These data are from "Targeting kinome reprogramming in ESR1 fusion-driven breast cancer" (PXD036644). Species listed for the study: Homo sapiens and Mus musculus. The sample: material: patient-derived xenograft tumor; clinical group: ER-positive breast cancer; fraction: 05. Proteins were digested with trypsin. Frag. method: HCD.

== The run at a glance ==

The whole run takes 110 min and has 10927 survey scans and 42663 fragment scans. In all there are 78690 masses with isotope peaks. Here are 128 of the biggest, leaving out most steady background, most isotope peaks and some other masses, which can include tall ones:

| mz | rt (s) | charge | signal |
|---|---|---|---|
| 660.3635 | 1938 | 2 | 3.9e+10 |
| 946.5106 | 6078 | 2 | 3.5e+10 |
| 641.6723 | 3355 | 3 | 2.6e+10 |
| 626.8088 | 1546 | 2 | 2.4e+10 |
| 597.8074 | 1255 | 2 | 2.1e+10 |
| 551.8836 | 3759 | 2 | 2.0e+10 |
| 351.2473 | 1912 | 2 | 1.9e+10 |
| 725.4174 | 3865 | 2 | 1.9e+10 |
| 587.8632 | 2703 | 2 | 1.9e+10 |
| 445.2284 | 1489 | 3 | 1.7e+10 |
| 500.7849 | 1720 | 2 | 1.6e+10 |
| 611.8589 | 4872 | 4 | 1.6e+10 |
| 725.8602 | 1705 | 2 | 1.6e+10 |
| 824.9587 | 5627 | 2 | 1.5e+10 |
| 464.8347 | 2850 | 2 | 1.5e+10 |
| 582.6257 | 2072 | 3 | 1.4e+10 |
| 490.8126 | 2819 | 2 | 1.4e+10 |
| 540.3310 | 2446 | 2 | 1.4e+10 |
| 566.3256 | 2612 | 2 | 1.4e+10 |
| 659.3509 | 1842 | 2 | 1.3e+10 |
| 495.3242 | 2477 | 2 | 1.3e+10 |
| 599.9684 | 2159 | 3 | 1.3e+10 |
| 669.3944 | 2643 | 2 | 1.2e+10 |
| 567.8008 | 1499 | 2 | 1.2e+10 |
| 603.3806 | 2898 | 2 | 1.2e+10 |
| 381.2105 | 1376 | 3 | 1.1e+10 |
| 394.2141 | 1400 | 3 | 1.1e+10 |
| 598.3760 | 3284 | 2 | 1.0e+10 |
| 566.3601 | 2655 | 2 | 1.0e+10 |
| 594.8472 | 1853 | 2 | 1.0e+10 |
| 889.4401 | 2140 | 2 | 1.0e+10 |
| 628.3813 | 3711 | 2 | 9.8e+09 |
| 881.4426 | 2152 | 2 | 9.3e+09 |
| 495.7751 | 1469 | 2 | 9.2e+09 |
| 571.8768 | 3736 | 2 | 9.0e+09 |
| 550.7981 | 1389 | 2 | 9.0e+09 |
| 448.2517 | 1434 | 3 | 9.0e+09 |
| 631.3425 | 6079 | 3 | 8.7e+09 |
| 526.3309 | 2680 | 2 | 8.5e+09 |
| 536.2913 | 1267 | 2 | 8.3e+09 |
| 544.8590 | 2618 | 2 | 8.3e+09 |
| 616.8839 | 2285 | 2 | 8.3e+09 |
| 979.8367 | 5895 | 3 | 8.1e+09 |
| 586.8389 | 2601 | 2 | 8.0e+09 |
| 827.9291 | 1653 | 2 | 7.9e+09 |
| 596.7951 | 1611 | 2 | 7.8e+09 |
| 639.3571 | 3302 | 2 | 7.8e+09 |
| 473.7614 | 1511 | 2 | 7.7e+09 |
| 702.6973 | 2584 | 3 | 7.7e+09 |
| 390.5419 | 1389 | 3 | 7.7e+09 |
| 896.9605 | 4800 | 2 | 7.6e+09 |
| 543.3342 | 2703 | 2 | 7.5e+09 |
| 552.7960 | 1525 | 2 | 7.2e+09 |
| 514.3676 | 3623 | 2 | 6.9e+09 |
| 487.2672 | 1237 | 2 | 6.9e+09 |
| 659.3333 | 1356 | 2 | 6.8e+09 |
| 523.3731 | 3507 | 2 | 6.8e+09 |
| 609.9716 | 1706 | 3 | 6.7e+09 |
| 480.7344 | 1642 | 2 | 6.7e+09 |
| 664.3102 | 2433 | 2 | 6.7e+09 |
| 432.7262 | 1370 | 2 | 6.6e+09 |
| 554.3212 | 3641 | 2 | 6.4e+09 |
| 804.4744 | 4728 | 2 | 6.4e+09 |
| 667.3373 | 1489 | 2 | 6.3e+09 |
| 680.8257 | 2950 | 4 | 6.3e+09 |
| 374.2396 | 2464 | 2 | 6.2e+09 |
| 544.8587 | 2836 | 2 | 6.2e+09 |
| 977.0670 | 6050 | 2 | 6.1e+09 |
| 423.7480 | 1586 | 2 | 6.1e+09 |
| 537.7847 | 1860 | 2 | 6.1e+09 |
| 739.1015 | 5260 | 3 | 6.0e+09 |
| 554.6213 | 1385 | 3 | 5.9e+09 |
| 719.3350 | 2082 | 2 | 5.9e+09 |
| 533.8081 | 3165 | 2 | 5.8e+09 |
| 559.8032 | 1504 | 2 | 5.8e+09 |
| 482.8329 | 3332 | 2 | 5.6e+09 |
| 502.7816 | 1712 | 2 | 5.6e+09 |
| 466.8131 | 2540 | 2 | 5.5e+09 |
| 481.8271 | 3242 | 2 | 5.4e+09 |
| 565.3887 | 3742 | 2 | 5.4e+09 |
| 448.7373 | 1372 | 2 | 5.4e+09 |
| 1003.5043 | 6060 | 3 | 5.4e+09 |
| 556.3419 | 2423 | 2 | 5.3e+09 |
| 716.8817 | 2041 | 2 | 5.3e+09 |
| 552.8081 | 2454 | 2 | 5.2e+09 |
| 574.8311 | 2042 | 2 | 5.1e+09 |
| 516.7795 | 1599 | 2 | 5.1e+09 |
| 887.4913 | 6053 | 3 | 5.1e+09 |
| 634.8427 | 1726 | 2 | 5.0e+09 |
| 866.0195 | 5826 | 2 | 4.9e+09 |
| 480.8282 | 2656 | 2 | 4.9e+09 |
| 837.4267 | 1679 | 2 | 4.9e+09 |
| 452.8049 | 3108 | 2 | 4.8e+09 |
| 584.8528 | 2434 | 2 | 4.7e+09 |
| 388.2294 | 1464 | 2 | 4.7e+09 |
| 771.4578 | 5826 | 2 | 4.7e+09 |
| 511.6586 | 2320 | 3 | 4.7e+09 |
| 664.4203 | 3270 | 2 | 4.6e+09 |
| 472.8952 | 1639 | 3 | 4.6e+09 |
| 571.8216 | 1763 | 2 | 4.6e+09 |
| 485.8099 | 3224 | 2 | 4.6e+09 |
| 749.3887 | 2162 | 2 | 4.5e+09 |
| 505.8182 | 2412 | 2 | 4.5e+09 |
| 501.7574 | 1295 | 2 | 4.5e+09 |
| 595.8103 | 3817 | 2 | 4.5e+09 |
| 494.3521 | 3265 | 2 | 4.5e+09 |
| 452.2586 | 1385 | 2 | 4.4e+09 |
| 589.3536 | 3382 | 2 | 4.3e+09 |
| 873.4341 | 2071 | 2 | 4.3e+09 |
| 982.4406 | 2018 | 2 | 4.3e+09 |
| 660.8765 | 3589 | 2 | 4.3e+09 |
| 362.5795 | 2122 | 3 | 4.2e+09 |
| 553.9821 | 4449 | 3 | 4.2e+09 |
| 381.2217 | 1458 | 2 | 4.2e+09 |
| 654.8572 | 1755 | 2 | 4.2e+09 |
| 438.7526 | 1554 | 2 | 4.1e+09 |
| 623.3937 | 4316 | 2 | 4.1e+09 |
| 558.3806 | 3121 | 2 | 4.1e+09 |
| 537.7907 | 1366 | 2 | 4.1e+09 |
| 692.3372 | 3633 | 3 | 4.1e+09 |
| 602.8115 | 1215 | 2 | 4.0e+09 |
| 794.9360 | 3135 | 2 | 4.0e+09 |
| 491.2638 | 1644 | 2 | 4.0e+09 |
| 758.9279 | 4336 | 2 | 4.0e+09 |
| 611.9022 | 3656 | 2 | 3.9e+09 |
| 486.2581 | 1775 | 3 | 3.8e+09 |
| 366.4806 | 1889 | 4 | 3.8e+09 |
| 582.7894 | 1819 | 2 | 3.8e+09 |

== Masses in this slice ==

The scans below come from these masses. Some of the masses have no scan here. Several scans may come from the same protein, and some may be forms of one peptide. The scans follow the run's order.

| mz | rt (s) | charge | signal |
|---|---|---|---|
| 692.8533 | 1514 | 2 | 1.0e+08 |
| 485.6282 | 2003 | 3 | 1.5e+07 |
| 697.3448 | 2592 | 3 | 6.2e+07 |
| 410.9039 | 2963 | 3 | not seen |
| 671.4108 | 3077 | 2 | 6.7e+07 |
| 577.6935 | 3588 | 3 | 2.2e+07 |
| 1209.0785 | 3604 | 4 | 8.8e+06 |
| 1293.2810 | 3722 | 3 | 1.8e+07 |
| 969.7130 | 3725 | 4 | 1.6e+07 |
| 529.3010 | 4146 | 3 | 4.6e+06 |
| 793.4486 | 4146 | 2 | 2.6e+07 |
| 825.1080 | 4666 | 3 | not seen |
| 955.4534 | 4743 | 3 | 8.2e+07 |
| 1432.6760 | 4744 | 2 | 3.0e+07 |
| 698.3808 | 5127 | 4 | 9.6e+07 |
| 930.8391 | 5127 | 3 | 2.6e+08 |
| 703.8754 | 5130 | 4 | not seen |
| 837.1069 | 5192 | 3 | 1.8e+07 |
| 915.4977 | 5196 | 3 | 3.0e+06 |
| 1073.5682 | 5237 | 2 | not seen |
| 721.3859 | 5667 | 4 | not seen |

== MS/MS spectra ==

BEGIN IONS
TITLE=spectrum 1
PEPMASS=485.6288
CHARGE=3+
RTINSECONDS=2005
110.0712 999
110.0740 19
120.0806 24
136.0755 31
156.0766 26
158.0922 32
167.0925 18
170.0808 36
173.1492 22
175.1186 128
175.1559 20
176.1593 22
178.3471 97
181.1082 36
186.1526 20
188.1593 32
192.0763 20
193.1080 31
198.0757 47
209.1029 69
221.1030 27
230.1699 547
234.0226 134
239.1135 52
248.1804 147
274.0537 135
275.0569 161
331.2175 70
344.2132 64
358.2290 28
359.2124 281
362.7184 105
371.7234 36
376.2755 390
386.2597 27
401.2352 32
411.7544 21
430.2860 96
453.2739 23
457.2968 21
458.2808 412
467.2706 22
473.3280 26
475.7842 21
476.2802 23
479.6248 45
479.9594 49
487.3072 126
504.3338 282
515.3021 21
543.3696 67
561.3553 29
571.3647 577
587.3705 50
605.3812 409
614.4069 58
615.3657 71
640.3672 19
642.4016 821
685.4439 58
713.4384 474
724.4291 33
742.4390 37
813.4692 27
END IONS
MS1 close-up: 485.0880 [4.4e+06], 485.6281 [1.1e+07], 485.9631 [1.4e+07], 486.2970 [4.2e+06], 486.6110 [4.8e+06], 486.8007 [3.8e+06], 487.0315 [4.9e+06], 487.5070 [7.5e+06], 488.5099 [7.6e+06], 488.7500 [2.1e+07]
Marked peaks: 110.0712: imm H; 181.1082: internal-AH-28; 209.1029: internal-AH; 221.1030: internal-HT-18; 230.1699: intact tag; 239.1135: internal-HT; 331.2175: a1; 359.2124: b1; 362.7184: y4-18^2; 371.7234: y4^2; 376.2755: y1; 430.2860: a2; 458.2808: b2; 467.2706: b7-18^2; 476.2802: b7^2; 479.6248: parent-18^3; 479.9594: parent-18^3 13C; 487.3072: y2-17; 504.3338: y2; 543.3696: a3; 571.3647: b3; 587.3705: y3-18; 605.3812: y3; 614.4069: a4; 642.4016: b4; 685.4439: a5; 713.4384: b5; 724.4291: y4-18; 742.4390: y4; 813.4692: y5
What it could be:
  (+229.16)-EVLAAHTQK(+229.16), firm

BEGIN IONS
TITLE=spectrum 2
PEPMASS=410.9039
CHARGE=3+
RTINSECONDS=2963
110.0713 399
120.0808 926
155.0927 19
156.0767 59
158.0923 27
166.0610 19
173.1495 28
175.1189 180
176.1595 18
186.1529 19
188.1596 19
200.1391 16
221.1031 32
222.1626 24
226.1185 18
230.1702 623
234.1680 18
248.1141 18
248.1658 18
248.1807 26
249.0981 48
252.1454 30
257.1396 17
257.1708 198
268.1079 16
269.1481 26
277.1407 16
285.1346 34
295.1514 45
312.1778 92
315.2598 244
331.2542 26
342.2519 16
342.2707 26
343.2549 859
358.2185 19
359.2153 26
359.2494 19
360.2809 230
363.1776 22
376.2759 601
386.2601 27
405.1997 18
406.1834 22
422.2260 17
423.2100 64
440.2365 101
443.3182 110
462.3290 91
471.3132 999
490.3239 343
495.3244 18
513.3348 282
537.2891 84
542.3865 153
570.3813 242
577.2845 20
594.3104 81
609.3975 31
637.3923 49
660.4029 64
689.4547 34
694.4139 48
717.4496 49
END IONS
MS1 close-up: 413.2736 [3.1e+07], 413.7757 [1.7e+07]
Marked peaks: 110.0713: imm H; 120.0808: imm F; 158.0923: y1-17; 175.1189: y1; 226.1185: internal-PQ; 230.1702: intact tag; 269.1481: y4^2; 295.1514: y2-17; 312.1778: y2; 315.2598: a1; 343.2549: b1; 363.1776: internal-PQH; 422.2260: y3-18; 423.2100: y3-17; 440.2365: y3; 462.3290: a2; 490.3239: b2; 537.2891: y4; 577.2845: y5-17; 594.3104: y5; 609.3975: a3; 637.3923: b3; 694.4139: b4
What it could be:
  (+229.16)-LFFGPQHR, firm

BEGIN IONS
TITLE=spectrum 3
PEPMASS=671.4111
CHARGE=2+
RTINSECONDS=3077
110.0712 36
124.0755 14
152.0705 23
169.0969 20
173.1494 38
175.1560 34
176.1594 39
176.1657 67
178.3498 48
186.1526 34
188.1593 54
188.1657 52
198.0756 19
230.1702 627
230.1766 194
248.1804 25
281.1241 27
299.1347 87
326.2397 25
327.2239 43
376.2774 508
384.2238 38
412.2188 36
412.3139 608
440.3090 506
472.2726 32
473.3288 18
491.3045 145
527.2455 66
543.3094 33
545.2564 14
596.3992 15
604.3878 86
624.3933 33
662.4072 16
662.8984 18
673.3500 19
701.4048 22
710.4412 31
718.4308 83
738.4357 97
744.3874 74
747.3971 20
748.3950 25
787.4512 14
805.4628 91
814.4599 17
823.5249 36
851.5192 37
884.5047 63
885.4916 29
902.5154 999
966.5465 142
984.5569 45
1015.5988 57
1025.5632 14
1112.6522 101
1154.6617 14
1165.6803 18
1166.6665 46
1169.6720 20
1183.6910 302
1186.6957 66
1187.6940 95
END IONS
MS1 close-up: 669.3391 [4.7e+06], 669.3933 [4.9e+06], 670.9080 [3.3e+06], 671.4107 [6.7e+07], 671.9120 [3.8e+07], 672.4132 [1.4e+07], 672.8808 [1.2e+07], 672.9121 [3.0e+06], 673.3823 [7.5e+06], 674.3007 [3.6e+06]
Marked peaks: 230.1702: intact tag; 281.1241: internal-PSN-18; 299.1347: internal-PSN; 327.2239: b1; 376.2774: y1; 412.2188: internal-IPSN; 412.3139: a2; 440.3090: b2; 491.3045: y2; 527.2455: internal-PSNID; 596.3992: a4; 604.3878: y3; 624.3933: b4; 662.4072: parent-18^2; 662.8984: parent-17^2; 701.4048: y4-17; 710.4412: a5; 718.4308: y4; 738.4357: b5; 787.4512: y5-18; 805.4628: y5; 823.5249: a6; 851.5192: b6; 884.5047: y6-18; 885.4916: y6-17; 902.5154: y6; 966.5465: b7; 1015.5988: y7
What it could be:
  (+229.16)-PIPSNIDK(+229.16), firm

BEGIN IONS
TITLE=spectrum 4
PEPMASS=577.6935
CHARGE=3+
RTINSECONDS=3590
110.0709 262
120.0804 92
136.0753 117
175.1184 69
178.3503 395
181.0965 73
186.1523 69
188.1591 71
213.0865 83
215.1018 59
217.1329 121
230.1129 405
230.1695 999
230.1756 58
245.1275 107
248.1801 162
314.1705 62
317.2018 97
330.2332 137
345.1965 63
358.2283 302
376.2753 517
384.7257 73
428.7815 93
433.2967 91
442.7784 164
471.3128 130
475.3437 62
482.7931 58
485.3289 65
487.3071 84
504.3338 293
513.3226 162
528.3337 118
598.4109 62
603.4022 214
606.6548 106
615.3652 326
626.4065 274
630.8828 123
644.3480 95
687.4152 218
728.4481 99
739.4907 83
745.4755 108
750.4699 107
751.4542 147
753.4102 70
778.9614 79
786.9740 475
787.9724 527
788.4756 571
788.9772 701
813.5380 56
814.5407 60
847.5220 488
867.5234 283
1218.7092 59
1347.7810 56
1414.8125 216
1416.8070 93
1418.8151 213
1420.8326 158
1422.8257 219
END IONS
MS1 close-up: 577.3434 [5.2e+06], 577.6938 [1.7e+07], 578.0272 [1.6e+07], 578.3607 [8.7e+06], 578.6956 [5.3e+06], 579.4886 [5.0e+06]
Marked peaks: 120.0804: imm F; 230.1695: intact tag; 330.2332: a1; 358.2283: b1; 376.2753: y1; 442.7784: b6^2; 471.3128: b2; 482.7931: b7-17^2; 487.3071: y2-17; 504.3338: y2; 528.3337: b3; 603.4022: y3; 615.3652: b4; 630.8828: y9^2; 728.4481: b5; 750.4699: y4; 847.5220: y5; 867.5234: b6-17
What it could be:
  (+229.16)-QIGSLRPFVQK(+229.16), firm

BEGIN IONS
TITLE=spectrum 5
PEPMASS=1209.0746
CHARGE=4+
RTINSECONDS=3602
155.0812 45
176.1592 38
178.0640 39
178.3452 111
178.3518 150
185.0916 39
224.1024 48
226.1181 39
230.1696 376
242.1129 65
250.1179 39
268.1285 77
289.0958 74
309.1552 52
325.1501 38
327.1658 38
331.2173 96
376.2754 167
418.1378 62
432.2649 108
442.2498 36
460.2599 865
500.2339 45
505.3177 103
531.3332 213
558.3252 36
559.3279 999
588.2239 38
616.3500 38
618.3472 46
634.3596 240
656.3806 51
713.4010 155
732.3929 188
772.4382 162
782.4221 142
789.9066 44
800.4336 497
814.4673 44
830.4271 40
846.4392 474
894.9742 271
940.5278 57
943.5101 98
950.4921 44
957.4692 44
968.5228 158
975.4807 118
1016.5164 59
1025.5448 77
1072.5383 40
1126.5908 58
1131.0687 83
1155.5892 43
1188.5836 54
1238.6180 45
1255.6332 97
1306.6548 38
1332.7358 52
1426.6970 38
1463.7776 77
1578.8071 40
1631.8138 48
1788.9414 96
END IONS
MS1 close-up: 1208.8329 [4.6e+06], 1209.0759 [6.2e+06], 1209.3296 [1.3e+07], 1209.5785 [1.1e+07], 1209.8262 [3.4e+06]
Marked peaks: 155.0812: internal-PG; 185.0916: internal-SP; 224.1024: internal-PGS-18; 226.1181: internal-PAG; 230.1696: intact tag; 242.1129: internal-PGS; 289.0958: internal-C(+57.02)Q; 327.1658: internal-PAGT; 331.2173: b1; 376.2754: y1; 418.1378: internal-C(+57.02)QE; 432.2649: a2; 442.2498: b2-18; 460.2599: b2; 500.2339: internal-PSTVD; 505.3177: y2; 531.3332: a3; 559.3279: b3; 616.3500: y3-18; 618.3472: internal-MK(+229.16)E; 634.3596: y3; 656.3806: b4; 713.4010: b5; 732.3929: y8^2; 772.4382: a6; 782.4221: b6-18; 789.9066: y9^2; 800.4336: b6; 814.4673: internal-PLDMK(+229.16); 846.4392: y5; 894.9742: y11^2; 940.5278: a8; 943.5101: internal-PLDMK(+229.16)E; 950.4921: y12-18^2; 957.4692: y6-18; 968.5228: b8; 975.4807: y6; 1016.5164: y13^2; 1025.5448: b9; 1126.5908: b10; 1131.0687: y15^2; 1188.5836: y16^2; 1255.6332: b11; 1332.7358: y7; 1426.6970: b13; 1463.7776: y8; 1578.8071: y9; 1788.9414: y11
What it could be:
  (+229.16)-TEVPGSPAGTEGNC(+57.02)QEATGPSTVDTQNEPLDMK(+229.16)EPDEEK(+229.16) with an M+1 precursor, fair
  (+229.16)-TEVPGSPAGTEGNC(+57.02)Q(+0.98)EATGPSTVDTQNEPLDMK(+229.16)EPDEEK(+229.16), speculative
  (+229.16)-TEVPGSPAGTEGN(+0.98)C(+57.02)QEATGPSTVDTQNEPLDMK(+229.16)EPDEEK(+229.16), speculative
A deamidated peptide is hard to tell from a heavier isotope of the unmodified one.

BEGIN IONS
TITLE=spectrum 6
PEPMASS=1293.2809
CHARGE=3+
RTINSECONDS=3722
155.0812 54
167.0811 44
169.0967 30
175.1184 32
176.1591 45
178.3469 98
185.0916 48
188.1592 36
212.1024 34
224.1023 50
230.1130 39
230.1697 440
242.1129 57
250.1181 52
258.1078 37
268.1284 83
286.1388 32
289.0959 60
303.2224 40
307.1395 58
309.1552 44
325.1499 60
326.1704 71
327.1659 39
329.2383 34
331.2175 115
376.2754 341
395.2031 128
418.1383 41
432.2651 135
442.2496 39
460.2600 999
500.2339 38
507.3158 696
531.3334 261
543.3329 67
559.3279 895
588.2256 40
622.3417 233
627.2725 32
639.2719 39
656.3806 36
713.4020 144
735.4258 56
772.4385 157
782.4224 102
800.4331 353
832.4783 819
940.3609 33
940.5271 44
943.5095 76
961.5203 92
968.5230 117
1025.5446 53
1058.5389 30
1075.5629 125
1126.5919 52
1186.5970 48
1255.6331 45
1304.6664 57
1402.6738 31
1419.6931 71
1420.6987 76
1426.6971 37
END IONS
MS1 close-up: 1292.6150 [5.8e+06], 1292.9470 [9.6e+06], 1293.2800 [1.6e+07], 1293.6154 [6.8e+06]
Marked peaks: 155.0812: internal-PG; 167.0811: internal-SP-18; 169.0967: internal-PA; 185.0916: internal-SP; 212.1024: internal-TQ-18; 224.1023: internal-PGS-18; 230.1130: internal-TQ; 230.1697: intact tag; 242.1129: internal-PGS; 258.1078: internal-QE; 268.1284: internal-PST-18; 286.1388: internal-PST; 289.0959: internal-C(+57.02)Q; 303.2224: a1; 326.1704: internal-EVP; 327.1659: internal-PAGT; 331.2175: b1; 376.2754: y1; 418.1383: internal-C(+57.02)QE; 432.2651: a2; 442.2496: b2-18; 460.2600: b2; 500.2339: internal-PSTVD; 507.3158: y2; 531.3334: a3; 559.3279: b3; 622.3417: y3; 656.3806: b4; 713.4020: b5; 735.4258: y4; 772.4385: a6; 782.4224: b6-18; 800.4331: b6; 832.4783: y5; 940.5271: a8; 943.5095: y6-18; 961.5203: y6; 968.5230: b8; 1025.5446: b9; 1058.5389: y7-17; 1075.5629: y7; 1126.5919: b10; 1186.5970: y8-17; 1255.6331: b11; 1304.6664: y9; 1402.6738: y10-17; 1419.6931: y10; 1420.6987: y10 13C; 1426.6971: b13
What it could be:
  (+229.16)-TEVPGSPAGTEGNC(+57.02)QEATGPSTVDTQNEPLDMK(+229.16) with an M+2 precursor, good

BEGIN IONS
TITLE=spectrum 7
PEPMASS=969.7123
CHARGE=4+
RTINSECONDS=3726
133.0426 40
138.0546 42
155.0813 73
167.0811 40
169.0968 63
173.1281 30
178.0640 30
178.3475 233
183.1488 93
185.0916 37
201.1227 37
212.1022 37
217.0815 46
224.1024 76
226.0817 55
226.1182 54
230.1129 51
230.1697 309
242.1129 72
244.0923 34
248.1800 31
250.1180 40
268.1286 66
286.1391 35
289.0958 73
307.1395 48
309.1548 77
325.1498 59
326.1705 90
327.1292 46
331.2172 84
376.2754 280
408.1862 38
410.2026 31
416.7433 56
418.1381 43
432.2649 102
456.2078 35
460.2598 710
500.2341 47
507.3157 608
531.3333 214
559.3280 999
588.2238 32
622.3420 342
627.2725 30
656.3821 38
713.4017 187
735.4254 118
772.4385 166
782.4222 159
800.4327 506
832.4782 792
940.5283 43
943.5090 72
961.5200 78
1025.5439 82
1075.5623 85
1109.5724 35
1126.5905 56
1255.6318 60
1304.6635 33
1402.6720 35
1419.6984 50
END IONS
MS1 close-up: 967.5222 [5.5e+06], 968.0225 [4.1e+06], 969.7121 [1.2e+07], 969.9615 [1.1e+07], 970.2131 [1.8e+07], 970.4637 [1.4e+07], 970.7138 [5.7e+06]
Marked peaks: 133.0426: imm C(cam); 155.0813: internal-PG; 167.0811: internal-SP-18; 169.0968: internal-PA; 173.1281: internal-TV-28; 185.0916: internal-SP; 201.1227: internal-TV; 212.1022: internal-TQ-18; 217.0815: internal-DT; 224.1024: internal-PGS-18; 226.0817: internal-NE-18; 226.1182: internal-PAG; 230.1129: internal-TQ; 230.1697: intact tag; 242.1129: internal-PGS; 244.0923: internal-NE; 268.1286: internal-PST-18; 286.1391: internal-PST; 289.0958: internal-C(+57.02)Q; 326.1705: internal-EVP; 331.2172: b1; 376.2754: y1; 410.2026: internal-PGSPA; 416.7433: y5^2; 418.1381: internal-C(+57.02)QE; 432.2649: a2; 456.2078: internal-PAGTE; 460.2598: b2; 500.2341: internal-PSTVD; 507.3157: y2; 531.3333: a3; 559.3280: b3; 622.3420: y3; 656.3821: b4; 713.4017: b5; 735.4254: y4; 772.4385: a6; 782.4222: b6-18; 800.4327: b6; 832.4782: y5; 943.5090: y6-18; 961.5200: y6; 1025.5439: b9; 1075.5623: y7; 1126.5905: b10; 1255.6318: b11; 1304.6635: y9; 1402.6720: y10-17; 1419.6984: y10
What it could be:
  (+229.16)-TEVPGSPAGTEGNC(+57.02)QEATGPSTVDTQNEPLDMK(+229.16), firm

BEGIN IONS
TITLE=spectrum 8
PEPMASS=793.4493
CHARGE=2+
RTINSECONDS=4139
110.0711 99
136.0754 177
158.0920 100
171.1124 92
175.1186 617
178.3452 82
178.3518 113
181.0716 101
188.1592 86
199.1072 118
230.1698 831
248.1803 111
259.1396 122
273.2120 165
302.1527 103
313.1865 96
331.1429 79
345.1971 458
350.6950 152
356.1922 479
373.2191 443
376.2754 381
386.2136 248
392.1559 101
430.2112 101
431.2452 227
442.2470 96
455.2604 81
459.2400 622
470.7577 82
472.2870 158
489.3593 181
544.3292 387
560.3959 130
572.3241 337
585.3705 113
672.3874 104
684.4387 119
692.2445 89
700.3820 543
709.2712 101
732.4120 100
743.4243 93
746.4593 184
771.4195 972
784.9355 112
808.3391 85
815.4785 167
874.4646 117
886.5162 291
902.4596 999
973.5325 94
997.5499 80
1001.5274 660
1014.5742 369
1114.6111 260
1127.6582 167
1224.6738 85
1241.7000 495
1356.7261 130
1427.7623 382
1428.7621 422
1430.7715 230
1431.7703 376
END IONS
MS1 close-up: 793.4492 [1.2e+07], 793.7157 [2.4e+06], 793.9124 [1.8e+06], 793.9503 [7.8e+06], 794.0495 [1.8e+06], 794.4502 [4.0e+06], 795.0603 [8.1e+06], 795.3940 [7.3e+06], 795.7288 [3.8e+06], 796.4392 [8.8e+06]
Marked peaks: 158.0920: y1-17; 171.1124: internal-PT-28; 175.1186: y1; 199.1072: internal-PT; 230.1698: intact tag; 259.1396: y2-17; 302.1527: internal-AMV; 313.1865: internal-IQA; 331.1429: internal-QAM; 345.1971: b1; 356.1922: y3-17; 373.2191: y3; 430.2112: internal-QAMV; 431.2452: a2; 455.2604: y4-17; 459.2400: b2; 472.2870: y4; 544.3292: a3; 572.3241: b3; 585.3705: y5; 672.3874: a4; 684.4387: y6; 700.3820: b4; 743.4243: a5; 771.4195: b5; 784.9355: parent-17^2; 815.4785: y7; 874.4646: a6; 886.5162: y8; 902.4596: b6; 973.5325: a7; 997.5499: y9-17; 1001.5274: b7; 1014.5742: y9; 1114.6111: b8; 1127.6582: y10; 1224.6738: y11-17; 1241.7000: y11
What it could be:
  (+229.16)-DNIQAMVIVPTR, firm

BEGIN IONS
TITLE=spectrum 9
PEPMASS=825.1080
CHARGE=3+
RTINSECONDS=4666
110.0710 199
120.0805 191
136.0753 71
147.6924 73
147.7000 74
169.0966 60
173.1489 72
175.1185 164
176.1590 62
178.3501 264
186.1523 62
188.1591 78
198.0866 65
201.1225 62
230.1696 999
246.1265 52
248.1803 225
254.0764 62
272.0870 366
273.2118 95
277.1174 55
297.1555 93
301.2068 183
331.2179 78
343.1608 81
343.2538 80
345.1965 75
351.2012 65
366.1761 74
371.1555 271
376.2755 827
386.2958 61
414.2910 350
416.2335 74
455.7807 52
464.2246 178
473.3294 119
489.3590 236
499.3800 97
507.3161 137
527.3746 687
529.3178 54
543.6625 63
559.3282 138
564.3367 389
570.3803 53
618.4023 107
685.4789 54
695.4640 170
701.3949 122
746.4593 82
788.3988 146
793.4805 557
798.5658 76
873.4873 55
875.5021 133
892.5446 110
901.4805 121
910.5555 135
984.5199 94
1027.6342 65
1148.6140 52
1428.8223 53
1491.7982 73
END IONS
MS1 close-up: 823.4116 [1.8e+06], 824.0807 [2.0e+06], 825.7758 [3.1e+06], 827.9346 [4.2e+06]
Marked peaks: 110.0710: imm H; 120.0805: imm F; 230.1696: intact tag; 273.2118: a1; 297.1555: internal-PAQ; 301.2068: b1; 351.2012: y4^2; 376.2755: y1; 386.2958: a2; 414.2910: b2; 499.3800: a3; 507.3161: y2; 527.3746: b3; 564.3367: y3; 695.4640: b5; 701.3949: y4; 892.5446: b7-18; 910.5555: b7
What it could be:
  (+229.16)-ALIPAQSIFEEEQSHGMK(+229.16), firm

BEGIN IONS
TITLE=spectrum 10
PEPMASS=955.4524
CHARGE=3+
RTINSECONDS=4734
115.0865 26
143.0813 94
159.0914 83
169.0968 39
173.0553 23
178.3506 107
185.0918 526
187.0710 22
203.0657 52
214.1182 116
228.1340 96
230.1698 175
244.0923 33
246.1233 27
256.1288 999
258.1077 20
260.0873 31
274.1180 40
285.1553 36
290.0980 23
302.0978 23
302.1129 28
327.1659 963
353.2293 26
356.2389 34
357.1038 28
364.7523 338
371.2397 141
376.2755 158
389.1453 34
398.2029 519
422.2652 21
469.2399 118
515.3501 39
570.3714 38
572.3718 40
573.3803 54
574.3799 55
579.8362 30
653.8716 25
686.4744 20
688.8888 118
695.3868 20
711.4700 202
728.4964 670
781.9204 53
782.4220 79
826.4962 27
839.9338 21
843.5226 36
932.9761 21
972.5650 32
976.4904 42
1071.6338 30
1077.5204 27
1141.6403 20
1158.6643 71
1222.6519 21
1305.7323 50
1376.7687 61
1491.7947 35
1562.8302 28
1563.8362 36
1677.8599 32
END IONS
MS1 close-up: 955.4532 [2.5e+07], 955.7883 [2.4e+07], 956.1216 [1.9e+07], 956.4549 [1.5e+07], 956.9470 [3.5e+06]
Marked peaks: 115.0865: internal-AA-28; 143.0813: internal-AA; 159.0914: imm W; 173.0553: internal-GD; 185.0918: b2; 187.0710: internal-DA; 203.0657: internal-DS; 214.1182: internal-AAA; 228.1340: a3; 230.1698: intact tag; 244.0923: internal-AGD; 246.1233: internal-SW-28; 256.1288: b3; 258.1077: internal-ADA; 260.0873: internal-GDS; 274.1180: internal-SW; 285.1553: internal-AAAA; 290.0980: internal-SDS; 302.0978: internal-DAD; 302.1129: internal-WD; 327.1659: b4; 353.2293: internal-PVR; 356.2389: y4-17^2; 364.7523: y4^2; 376.2755: y1; 389.1453: internal-DSW; 398.2029: b5; 422.2652: y5^2; 469.2399: b6; 515.3501: y2-17; 579.8362: y8^2; 688.8888: y10^2; 711.4700: y4-17; 728.4964: y4; 781.9204: y12^2; 782.4220: y12^2 13C; 826.4962: y5-17; 843.5226: y5; 972.5650: y6; 1071.6338: y7; 1141.6403: y8-17; 1158.6643: y8; 1305.7323: y9; 1376.7687: y10; 1491.7947: y11; 1562.8302: y12; 1563.8362: y12 13C; 1677.8599: y13
What it could be:
  (+42.01)-AAAAAAAGDSDSWDADAFSVEDPVRK(+229.16), firm

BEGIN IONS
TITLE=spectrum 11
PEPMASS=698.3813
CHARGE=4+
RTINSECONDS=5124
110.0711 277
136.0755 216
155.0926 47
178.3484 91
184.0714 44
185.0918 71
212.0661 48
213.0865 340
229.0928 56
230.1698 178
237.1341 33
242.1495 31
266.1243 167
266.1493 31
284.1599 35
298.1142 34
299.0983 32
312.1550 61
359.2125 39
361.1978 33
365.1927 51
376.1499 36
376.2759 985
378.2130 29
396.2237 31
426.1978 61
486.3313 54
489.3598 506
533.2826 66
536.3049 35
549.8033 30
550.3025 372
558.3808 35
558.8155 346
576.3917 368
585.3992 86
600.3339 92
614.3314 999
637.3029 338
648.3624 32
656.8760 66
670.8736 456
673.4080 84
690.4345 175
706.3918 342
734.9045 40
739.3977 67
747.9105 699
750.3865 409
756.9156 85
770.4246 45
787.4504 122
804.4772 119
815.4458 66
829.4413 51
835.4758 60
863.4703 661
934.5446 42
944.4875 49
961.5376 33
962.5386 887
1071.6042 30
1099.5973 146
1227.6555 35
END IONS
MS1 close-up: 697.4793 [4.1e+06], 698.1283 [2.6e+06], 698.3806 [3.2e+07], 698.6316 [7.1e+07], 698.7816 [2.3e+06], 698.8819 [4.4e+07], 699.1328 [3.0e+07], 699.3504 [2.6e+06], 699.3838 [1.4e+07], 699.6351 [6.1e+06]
Marked peaks: 110.0711: imm H; 136.0755: imm Y; 185.0918: internal-PD-28; 213.0865: internal-PD; 229.0928: internal-NN; 230.1698: intact tag; 237.1341: internal-VH; 242.1495: internal-QL; 266.1243: internal-HQ; 312.1550: internal-PDV; 359.2125: b1; 365.1927: internal-VHQ; 376.1499: internal-YPD; 376.2759: y1; 426.1978: internal-PDVN; 489.3598: y2; 549.8033: y8-17^2; 550.3025: b7^2; 558.3808: y3-18; 576.3917: y3; 614.3314: b8^2; 637.3029: b3; 670.8736: b9^2; 673.4080: y4-17; 690.4345: y4; 706.3918: b10^2; 747.9105: b11-18^2; 750.3865: b4; 756.9156: b11^2; 787.4504: y5-17; 804.4772: y5; 829.4413: b12-18^2; 835.4758: a5; 863.4703: b5; 934.5446: a6; 944.4875: b14^2; 962.5386: b6; 1071.6042: a7; 1099.5973: b7; 1227.6555: b8
What it could be:
  (+229.16)-EYDLIVHQLATYPDVNNSIK(+229.16), firm

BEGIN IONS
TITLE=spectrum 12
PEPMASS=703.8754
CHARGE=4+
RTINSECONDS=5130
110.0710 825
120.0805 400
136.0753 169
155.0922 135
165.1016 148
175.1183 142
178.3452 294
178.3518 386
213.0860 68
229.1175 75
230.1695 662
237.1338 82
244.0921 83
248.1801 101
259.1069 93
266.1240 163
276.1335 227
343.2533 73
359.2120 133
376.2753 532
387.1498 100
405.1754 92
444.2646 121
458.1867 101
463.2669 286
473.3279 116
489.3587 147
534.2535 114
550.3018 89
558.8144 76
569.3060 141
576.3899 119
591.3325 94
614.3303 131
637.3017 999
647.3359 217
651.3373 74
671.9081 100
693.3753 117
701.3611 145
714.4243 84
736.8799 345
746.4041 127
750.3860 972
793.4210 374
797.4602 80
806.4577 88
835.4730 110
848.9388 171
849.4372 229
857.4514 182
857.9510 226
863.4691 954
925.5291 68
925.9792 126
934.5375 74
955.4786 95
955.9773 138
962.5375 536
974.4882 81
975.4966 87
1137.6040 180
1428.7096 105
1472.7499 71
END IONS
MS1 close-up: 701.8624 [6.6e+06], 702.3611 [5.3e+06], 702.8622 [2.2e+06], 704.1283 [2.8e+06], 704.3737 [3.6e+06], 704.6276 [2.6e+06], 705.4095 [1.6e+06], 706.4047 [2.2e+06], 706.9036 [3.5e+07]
Compared with scan 11, this peptide measures about 21.98 Da heavier. Shared peaks include scan 11's b4, b5, b6, b7^2, b8^2, y1, y2 and y3. Shifted by that mass, divided by the ion's charge: scan 11's b14^2 to 955.4786.
Marked peaks: 110.0710: imm H; 136.0753: imm Y; 229.1175: internal-DL; 230.1695: intact tag; 237.1338: internal-VH; 266.1240: internal-HQ; 359.2120: b1; 376.2753: y1; 489.3587: y2; 550.3018: b7^2; 569.3060: y8^2; 576.3899: y3; 614.3303: b8^2; 637.3017: b3; 701.3611: y10^2; 736.8799: y11^2; 750.3860: b4; 793.4210: y12^2; 835.4730: a5; 848.9388: y13-17^2; 849.4372: y13-17^2 13C; 857.4514: y13^2; 857.9510: y13^2 13C; 863.4691: b5; 925.9792: y14^2; 934.5375: a6; 955.4786: b14^2; 955.9773: b14^2 13C; 962.5375: b6; 1137.6040: y8; 1472.7499: y11
What it could be:
  (+229.16)-EYDLIVHQLATYPDVNNSIK(+229.16) with a sodium ion in place of a proton (+21.982 Da) (unlocalised), good

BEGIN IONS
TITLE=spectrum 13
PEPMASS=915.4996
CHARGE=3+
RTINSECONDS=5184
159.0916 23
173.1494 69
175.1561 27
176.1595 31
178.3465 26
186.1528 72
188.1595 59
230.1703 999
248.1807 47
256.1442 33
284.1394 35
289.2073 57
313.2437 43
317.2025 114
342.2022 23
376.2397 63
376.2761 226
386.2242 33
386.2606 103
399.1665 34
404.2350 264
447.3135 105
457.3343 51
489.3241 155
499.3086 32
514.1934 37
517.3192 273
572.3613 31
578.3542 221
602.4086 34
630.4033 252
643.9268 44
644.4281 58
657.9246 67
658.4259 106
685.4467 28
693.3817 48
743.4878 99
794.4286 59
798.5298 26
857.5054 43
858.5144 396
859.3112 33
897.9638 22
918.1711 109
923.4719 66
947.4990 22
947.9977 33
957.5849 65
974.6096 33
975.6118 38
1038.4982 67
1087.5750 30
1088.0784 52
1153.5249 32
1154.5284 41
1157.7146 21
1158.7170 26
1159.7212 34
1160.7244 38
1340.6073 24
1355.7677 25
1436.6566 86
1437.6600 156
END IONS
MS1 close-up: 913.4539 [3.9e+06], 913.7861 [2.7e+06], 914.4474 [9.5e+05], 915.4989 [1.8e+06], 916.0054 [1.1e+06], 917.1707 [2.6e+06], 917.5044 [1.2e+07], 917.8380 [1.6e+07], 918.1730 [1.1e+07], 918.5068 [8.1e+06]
Marked peaks: -
What it could be: no peptide assigned

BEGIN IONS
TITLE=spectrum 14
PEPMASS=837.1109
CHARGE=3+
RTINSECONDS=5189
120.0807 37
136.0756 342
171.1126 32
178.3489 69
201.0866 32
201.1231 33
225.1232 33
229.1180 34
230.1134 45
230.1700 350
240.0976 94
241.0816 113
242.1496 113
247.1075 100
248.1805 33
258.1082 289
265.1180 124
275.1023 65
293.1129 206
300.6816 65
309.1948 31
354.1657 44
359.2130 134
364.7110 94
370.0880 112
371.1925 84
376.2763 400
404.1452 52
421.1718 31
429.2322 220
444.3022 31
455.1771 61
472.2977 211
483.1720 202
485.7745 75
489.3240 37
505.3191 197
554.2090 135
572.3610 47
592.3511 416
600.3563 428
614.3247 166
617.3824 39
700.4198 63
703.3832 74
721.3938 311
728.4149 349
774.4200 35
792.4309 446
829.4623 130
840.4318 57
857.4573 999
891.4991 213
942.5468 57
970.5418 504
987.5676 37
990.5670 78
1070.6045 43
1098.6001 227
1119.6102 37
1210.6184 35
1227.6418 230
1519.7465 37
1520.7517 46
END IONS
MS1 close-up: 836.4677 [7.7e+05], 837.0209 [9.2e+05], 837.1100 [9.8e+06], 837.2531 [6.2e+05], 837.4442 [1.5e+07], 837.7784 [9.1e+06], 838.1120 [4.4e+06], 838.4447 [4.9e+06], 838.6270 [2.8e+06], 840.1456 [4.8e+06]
Marked peaks: 136.0756: imm Y; 171.1126: internal-VA; 201.0866: internal-AE; 201.1231: internal-EV-28; 229.1180: internal-EV; 230.1134: internal-QE-28; 230.1700: intact tag; 240.0976: internal-QE-18; 242.1496: internal-LQ; 258.1082: internal-QE; 265.1180: internal-EY-28; 275.1023: internal-EY-18; 293.1129: internal-EY; 359.2130: b1; 371.1925: internal-QEL; 376.2763: y1; 421.1718: internal-QEY; 444.3022: a2; 472.2977: b2; 505.3191: y2; 572.3610: a3; 592.3511: y3; 600.3563: b3; 700.4198: a4; 703.3832: y4-18; 721.3938: y4; 728.4149: b4; 774.4200: y5-18; 792.4309: y5; 829.4623: a5; 840.4318: b5-17; 857.4573: b5; 891.4991: y6; 942.5468: a6; 970.5418: b6; 990.5670: y7; 1070.6045: a7; 1098.6001: b7; 1119.6102: y8; 1210.6184: b8-17; 1227.6418: b8; 1519.7465: b10; 1520.7517: b10 13C
What it could be:
  (+229.16)-ELQQELQEYEVVAESEK(+229.16), good

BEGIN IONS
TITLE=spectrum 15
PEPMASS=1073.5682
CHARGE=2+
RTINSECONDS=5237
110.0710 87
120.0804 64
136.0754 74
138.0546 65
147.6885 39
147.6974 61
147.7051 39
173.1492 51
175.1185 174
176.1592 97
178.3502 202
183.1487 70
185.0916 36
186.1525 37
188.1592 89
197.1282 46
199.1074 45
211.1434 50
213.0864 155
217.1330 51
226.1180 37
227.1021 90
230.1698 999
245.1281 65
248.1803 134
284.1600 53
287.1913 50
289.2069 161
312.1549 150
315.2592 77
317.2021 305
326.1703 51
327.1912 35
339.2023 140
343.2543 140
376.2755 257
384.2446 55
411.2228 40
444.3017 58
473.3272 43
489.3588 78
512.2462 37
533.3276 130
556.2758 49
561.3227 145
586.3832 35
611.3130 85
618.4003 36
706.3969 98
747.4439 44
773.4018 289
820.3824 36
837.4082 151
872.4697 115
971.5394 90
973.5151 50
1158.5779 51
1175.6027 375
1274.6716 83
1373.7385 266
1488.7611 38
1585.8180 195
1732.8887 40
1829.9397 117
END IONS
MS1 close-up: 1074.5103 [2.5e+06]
Marked peaks: 120.0804: imm F; 136.0754: imm Y; 175.1185: y1; 183.1487: internal-PL-28; 185.0916: internal-PD-28; 197.1282: internal-VP; 199.1074: internal-PE-28; 211.1434: internal-PL; 213.0864: internal-PD; 217.1330: internal-PF-28; 226.1180: internal-QP; 227.1021: internal-PE; 230.1698: intact tag; 245.1281: internal-PF; 289.2069: a1; 312.1549: internal-PDV; 317.2021: b1; 326.1703: internal-PEV; 339.2023: internal-PLQ; 411.2228: internal-PDVV; 512.2462: y4; 533.3276: a3; 556.2758: internal-PFPDV; 561.3227: b3; 611.3130: y5; 773.4018: b5; 820.3824: y7-17; 837.4082: y7; 872.4697: b6; 971.5394: b7; 1158.5779: y10-17; 1175.6027: y10; 1274.6716: y11; 1373.7385: y12; 1488.7611: y13; 1585.8180: y14; 1732.8887: y15; 1829.9397: y16
What it could be:
  (+229.16)-SPFPDVVPLQPEVSSYR, firm

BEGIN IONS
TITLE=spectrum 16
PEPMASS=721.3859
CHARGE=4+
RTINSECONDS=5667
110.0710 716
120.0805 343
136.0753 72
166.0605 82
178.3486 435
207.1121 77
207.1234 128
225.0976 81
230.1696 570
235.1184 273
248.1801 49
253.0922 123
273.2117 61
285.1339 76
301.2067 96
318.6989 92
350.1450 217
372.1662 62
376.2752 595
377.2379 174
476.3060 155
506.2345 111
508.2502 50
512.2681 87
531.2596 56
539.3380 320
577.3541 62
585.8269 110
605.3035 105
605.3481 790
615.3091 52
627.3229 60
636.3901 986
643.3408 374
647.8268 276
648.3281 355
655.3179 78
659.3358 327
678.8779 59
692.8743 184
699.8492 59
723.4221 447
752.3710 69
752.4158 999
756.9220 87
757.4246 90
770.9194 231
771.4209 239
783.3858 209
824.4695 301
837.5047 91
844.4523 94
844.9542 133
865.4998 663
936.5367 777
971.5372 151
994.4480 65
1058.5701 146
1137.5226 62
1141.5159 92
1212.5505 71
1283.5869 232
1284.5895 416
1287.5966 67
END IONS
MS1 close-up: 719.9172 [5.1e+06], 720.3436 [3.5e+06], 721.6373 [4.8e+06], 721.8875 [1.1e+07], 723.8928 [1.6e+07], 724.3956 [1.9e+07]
Marked peaks: 110.0710: imm H; 120.0805: imm F; 136.0753: imm Y; 207.1234: internal-PH-28; 225.0976: internal-HS; 230.1696: intact tag; 235.1184: internal-PH; 253.0922: internal-HD; 285.1339: internal-FH; 318.6989: y3^2; 350.1450: internal-PHD; 372.1662: internal-FHS; 376.2752: y1; 377.2379: b1; 476.3060: b2; 506.2345: internal-PHDVG; 539.3380: y2; 577.3541: a3; 585.8269: b8^2; 605.3035: internal-PHDVGV; 605.3481: b3; 636.3901: y3; 643.3408: b9^2; 692.8743: b10^2; 723.4221: y4; 752.4158: b4; 770.9194: b12^2; 771.4209: b12^2 13C; 824.4695: y5; 837.5047: a5; 844.4523: b13^2; 844.9542: b13^2 13C; 865.4998: b5; 936.5367: b6; 971.5372: y6; 1058.5701: y7
What it could be:
  (+229.16)-FVEFLAPHDVGVFHSFTSPYK(+229.16), firm

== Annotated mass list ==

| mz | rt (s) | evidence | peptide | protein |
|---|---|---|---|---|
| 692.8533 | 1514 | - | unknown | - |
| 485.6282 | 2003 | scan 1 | (+229.16)-EVLAAHTQK(+229.16) | PER2 |
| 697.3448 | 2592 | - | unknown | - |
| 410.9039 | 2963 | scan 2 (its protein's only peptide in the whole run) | (+229.16)-LFFGPQHR | FERMT3 (rests on one peptide) |
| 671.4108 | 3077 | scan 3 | (+229.16)-PIPSNIDK(+229.16) | DDX6 |
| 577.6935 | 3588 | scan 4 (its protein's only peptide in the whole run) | (+229.16)-QIGSLRPFVQK(+229.16) | CRYBG1 (rests on one peptide) |
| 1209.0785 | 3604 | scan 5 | (+229.16)-TEVPGSPAGTEGNC(+57.02)QEATGPSTVDTQNEPLDMK(+229.16)EPDEEK(+229.16) with an M+1 precursor (uncertain) | LRRFIP1 |
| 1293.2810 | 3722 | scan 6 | (+229.16)-TEVPGSPAGTEGNC(+57.02)QEATGPSTVDTQNEPLDMK(+229.16) with an M+2 precursor | LRRFIP1 |
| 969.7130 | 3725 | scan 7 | (+229.16)-TEVPGSPAGTEGNC(+57.02)QEATGPSTVDTQNEPLDMK(+229.16) | LRRFIP1 |
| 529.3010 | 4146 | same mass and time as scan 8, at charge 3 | (+229.16)-DNIQAMVIVPTR | DDX6 |
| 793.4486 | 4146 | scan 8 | (+229.16)-DNIQAMVIVPTR | DDX6 |
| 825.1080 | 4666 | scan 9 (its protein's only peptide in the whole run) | (+229.16)-ALIPAQSIFEEEQSHGMK(+229.16) | ZNF606 (rests on one peptide) |
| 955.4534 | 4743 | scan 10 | (+42.01)-AAAAAAAGDSDSWDADAFSVEDPVRK(+229.16) | EIF3J |
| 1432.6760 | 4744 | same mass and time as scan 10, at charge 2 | (+42.01)-AAAAAAAGDSDSWDADAFSVEDPVRK(+229.16) | EIF3J |
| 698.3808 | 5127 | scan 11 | (+229.16)-EYDLIVHQLATYPDVNNSIK(+229.16) | VPS26A |
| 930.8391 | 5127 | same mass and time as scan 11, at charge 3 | (+229.16)-EYDLIVHQLATYPDVNNSIK(+229.16) | VPS26A |
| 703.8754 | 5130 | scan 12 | (+229.16)-EYDLIVHQLATYPDVNNSIK(+229.16) with a sodium ion in place of a proton (+21.982 Da); the site is not settled | VPS26A |
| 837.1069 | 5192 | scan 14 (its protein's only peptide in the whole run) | (+229.16)-ELQQELQEYEVVAESEK(+229.16) | Syap1 (rests on one peptide) |
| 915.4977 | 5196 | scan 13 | unknown | - |
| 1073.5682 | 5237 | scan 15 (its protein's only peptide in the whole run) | (+229.16)-SPFPDVVPLQPEVSSYR | HOXC13 (rests on one peptide) |
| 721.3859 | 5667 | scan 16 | (+229.16)-FVEFLAPHDVGVFHSFTSPYK(+229.16) | PER2 |

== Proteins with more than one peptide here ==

- Scans 1 and 16: 2 peptides of Period circadian protein homolog 2 (PER2, O15055). These scans cover residues 227-247 and 728-736 of its 1255 residues.
- Scans 3 and 8: 2 peptides of Probable ATP-dependent RNA helicase DDX6 (DDX6, P26196). These scans cover residues 163-174 and 459-466 of its 483 residues.
- Scans 5, 6 and 7: 2 peptides of Leucine-rich repeat flightless-interacting protein 1 (LRRFIP1, Q32MZ4). These scans cover residues 516-554 of its 808 residues.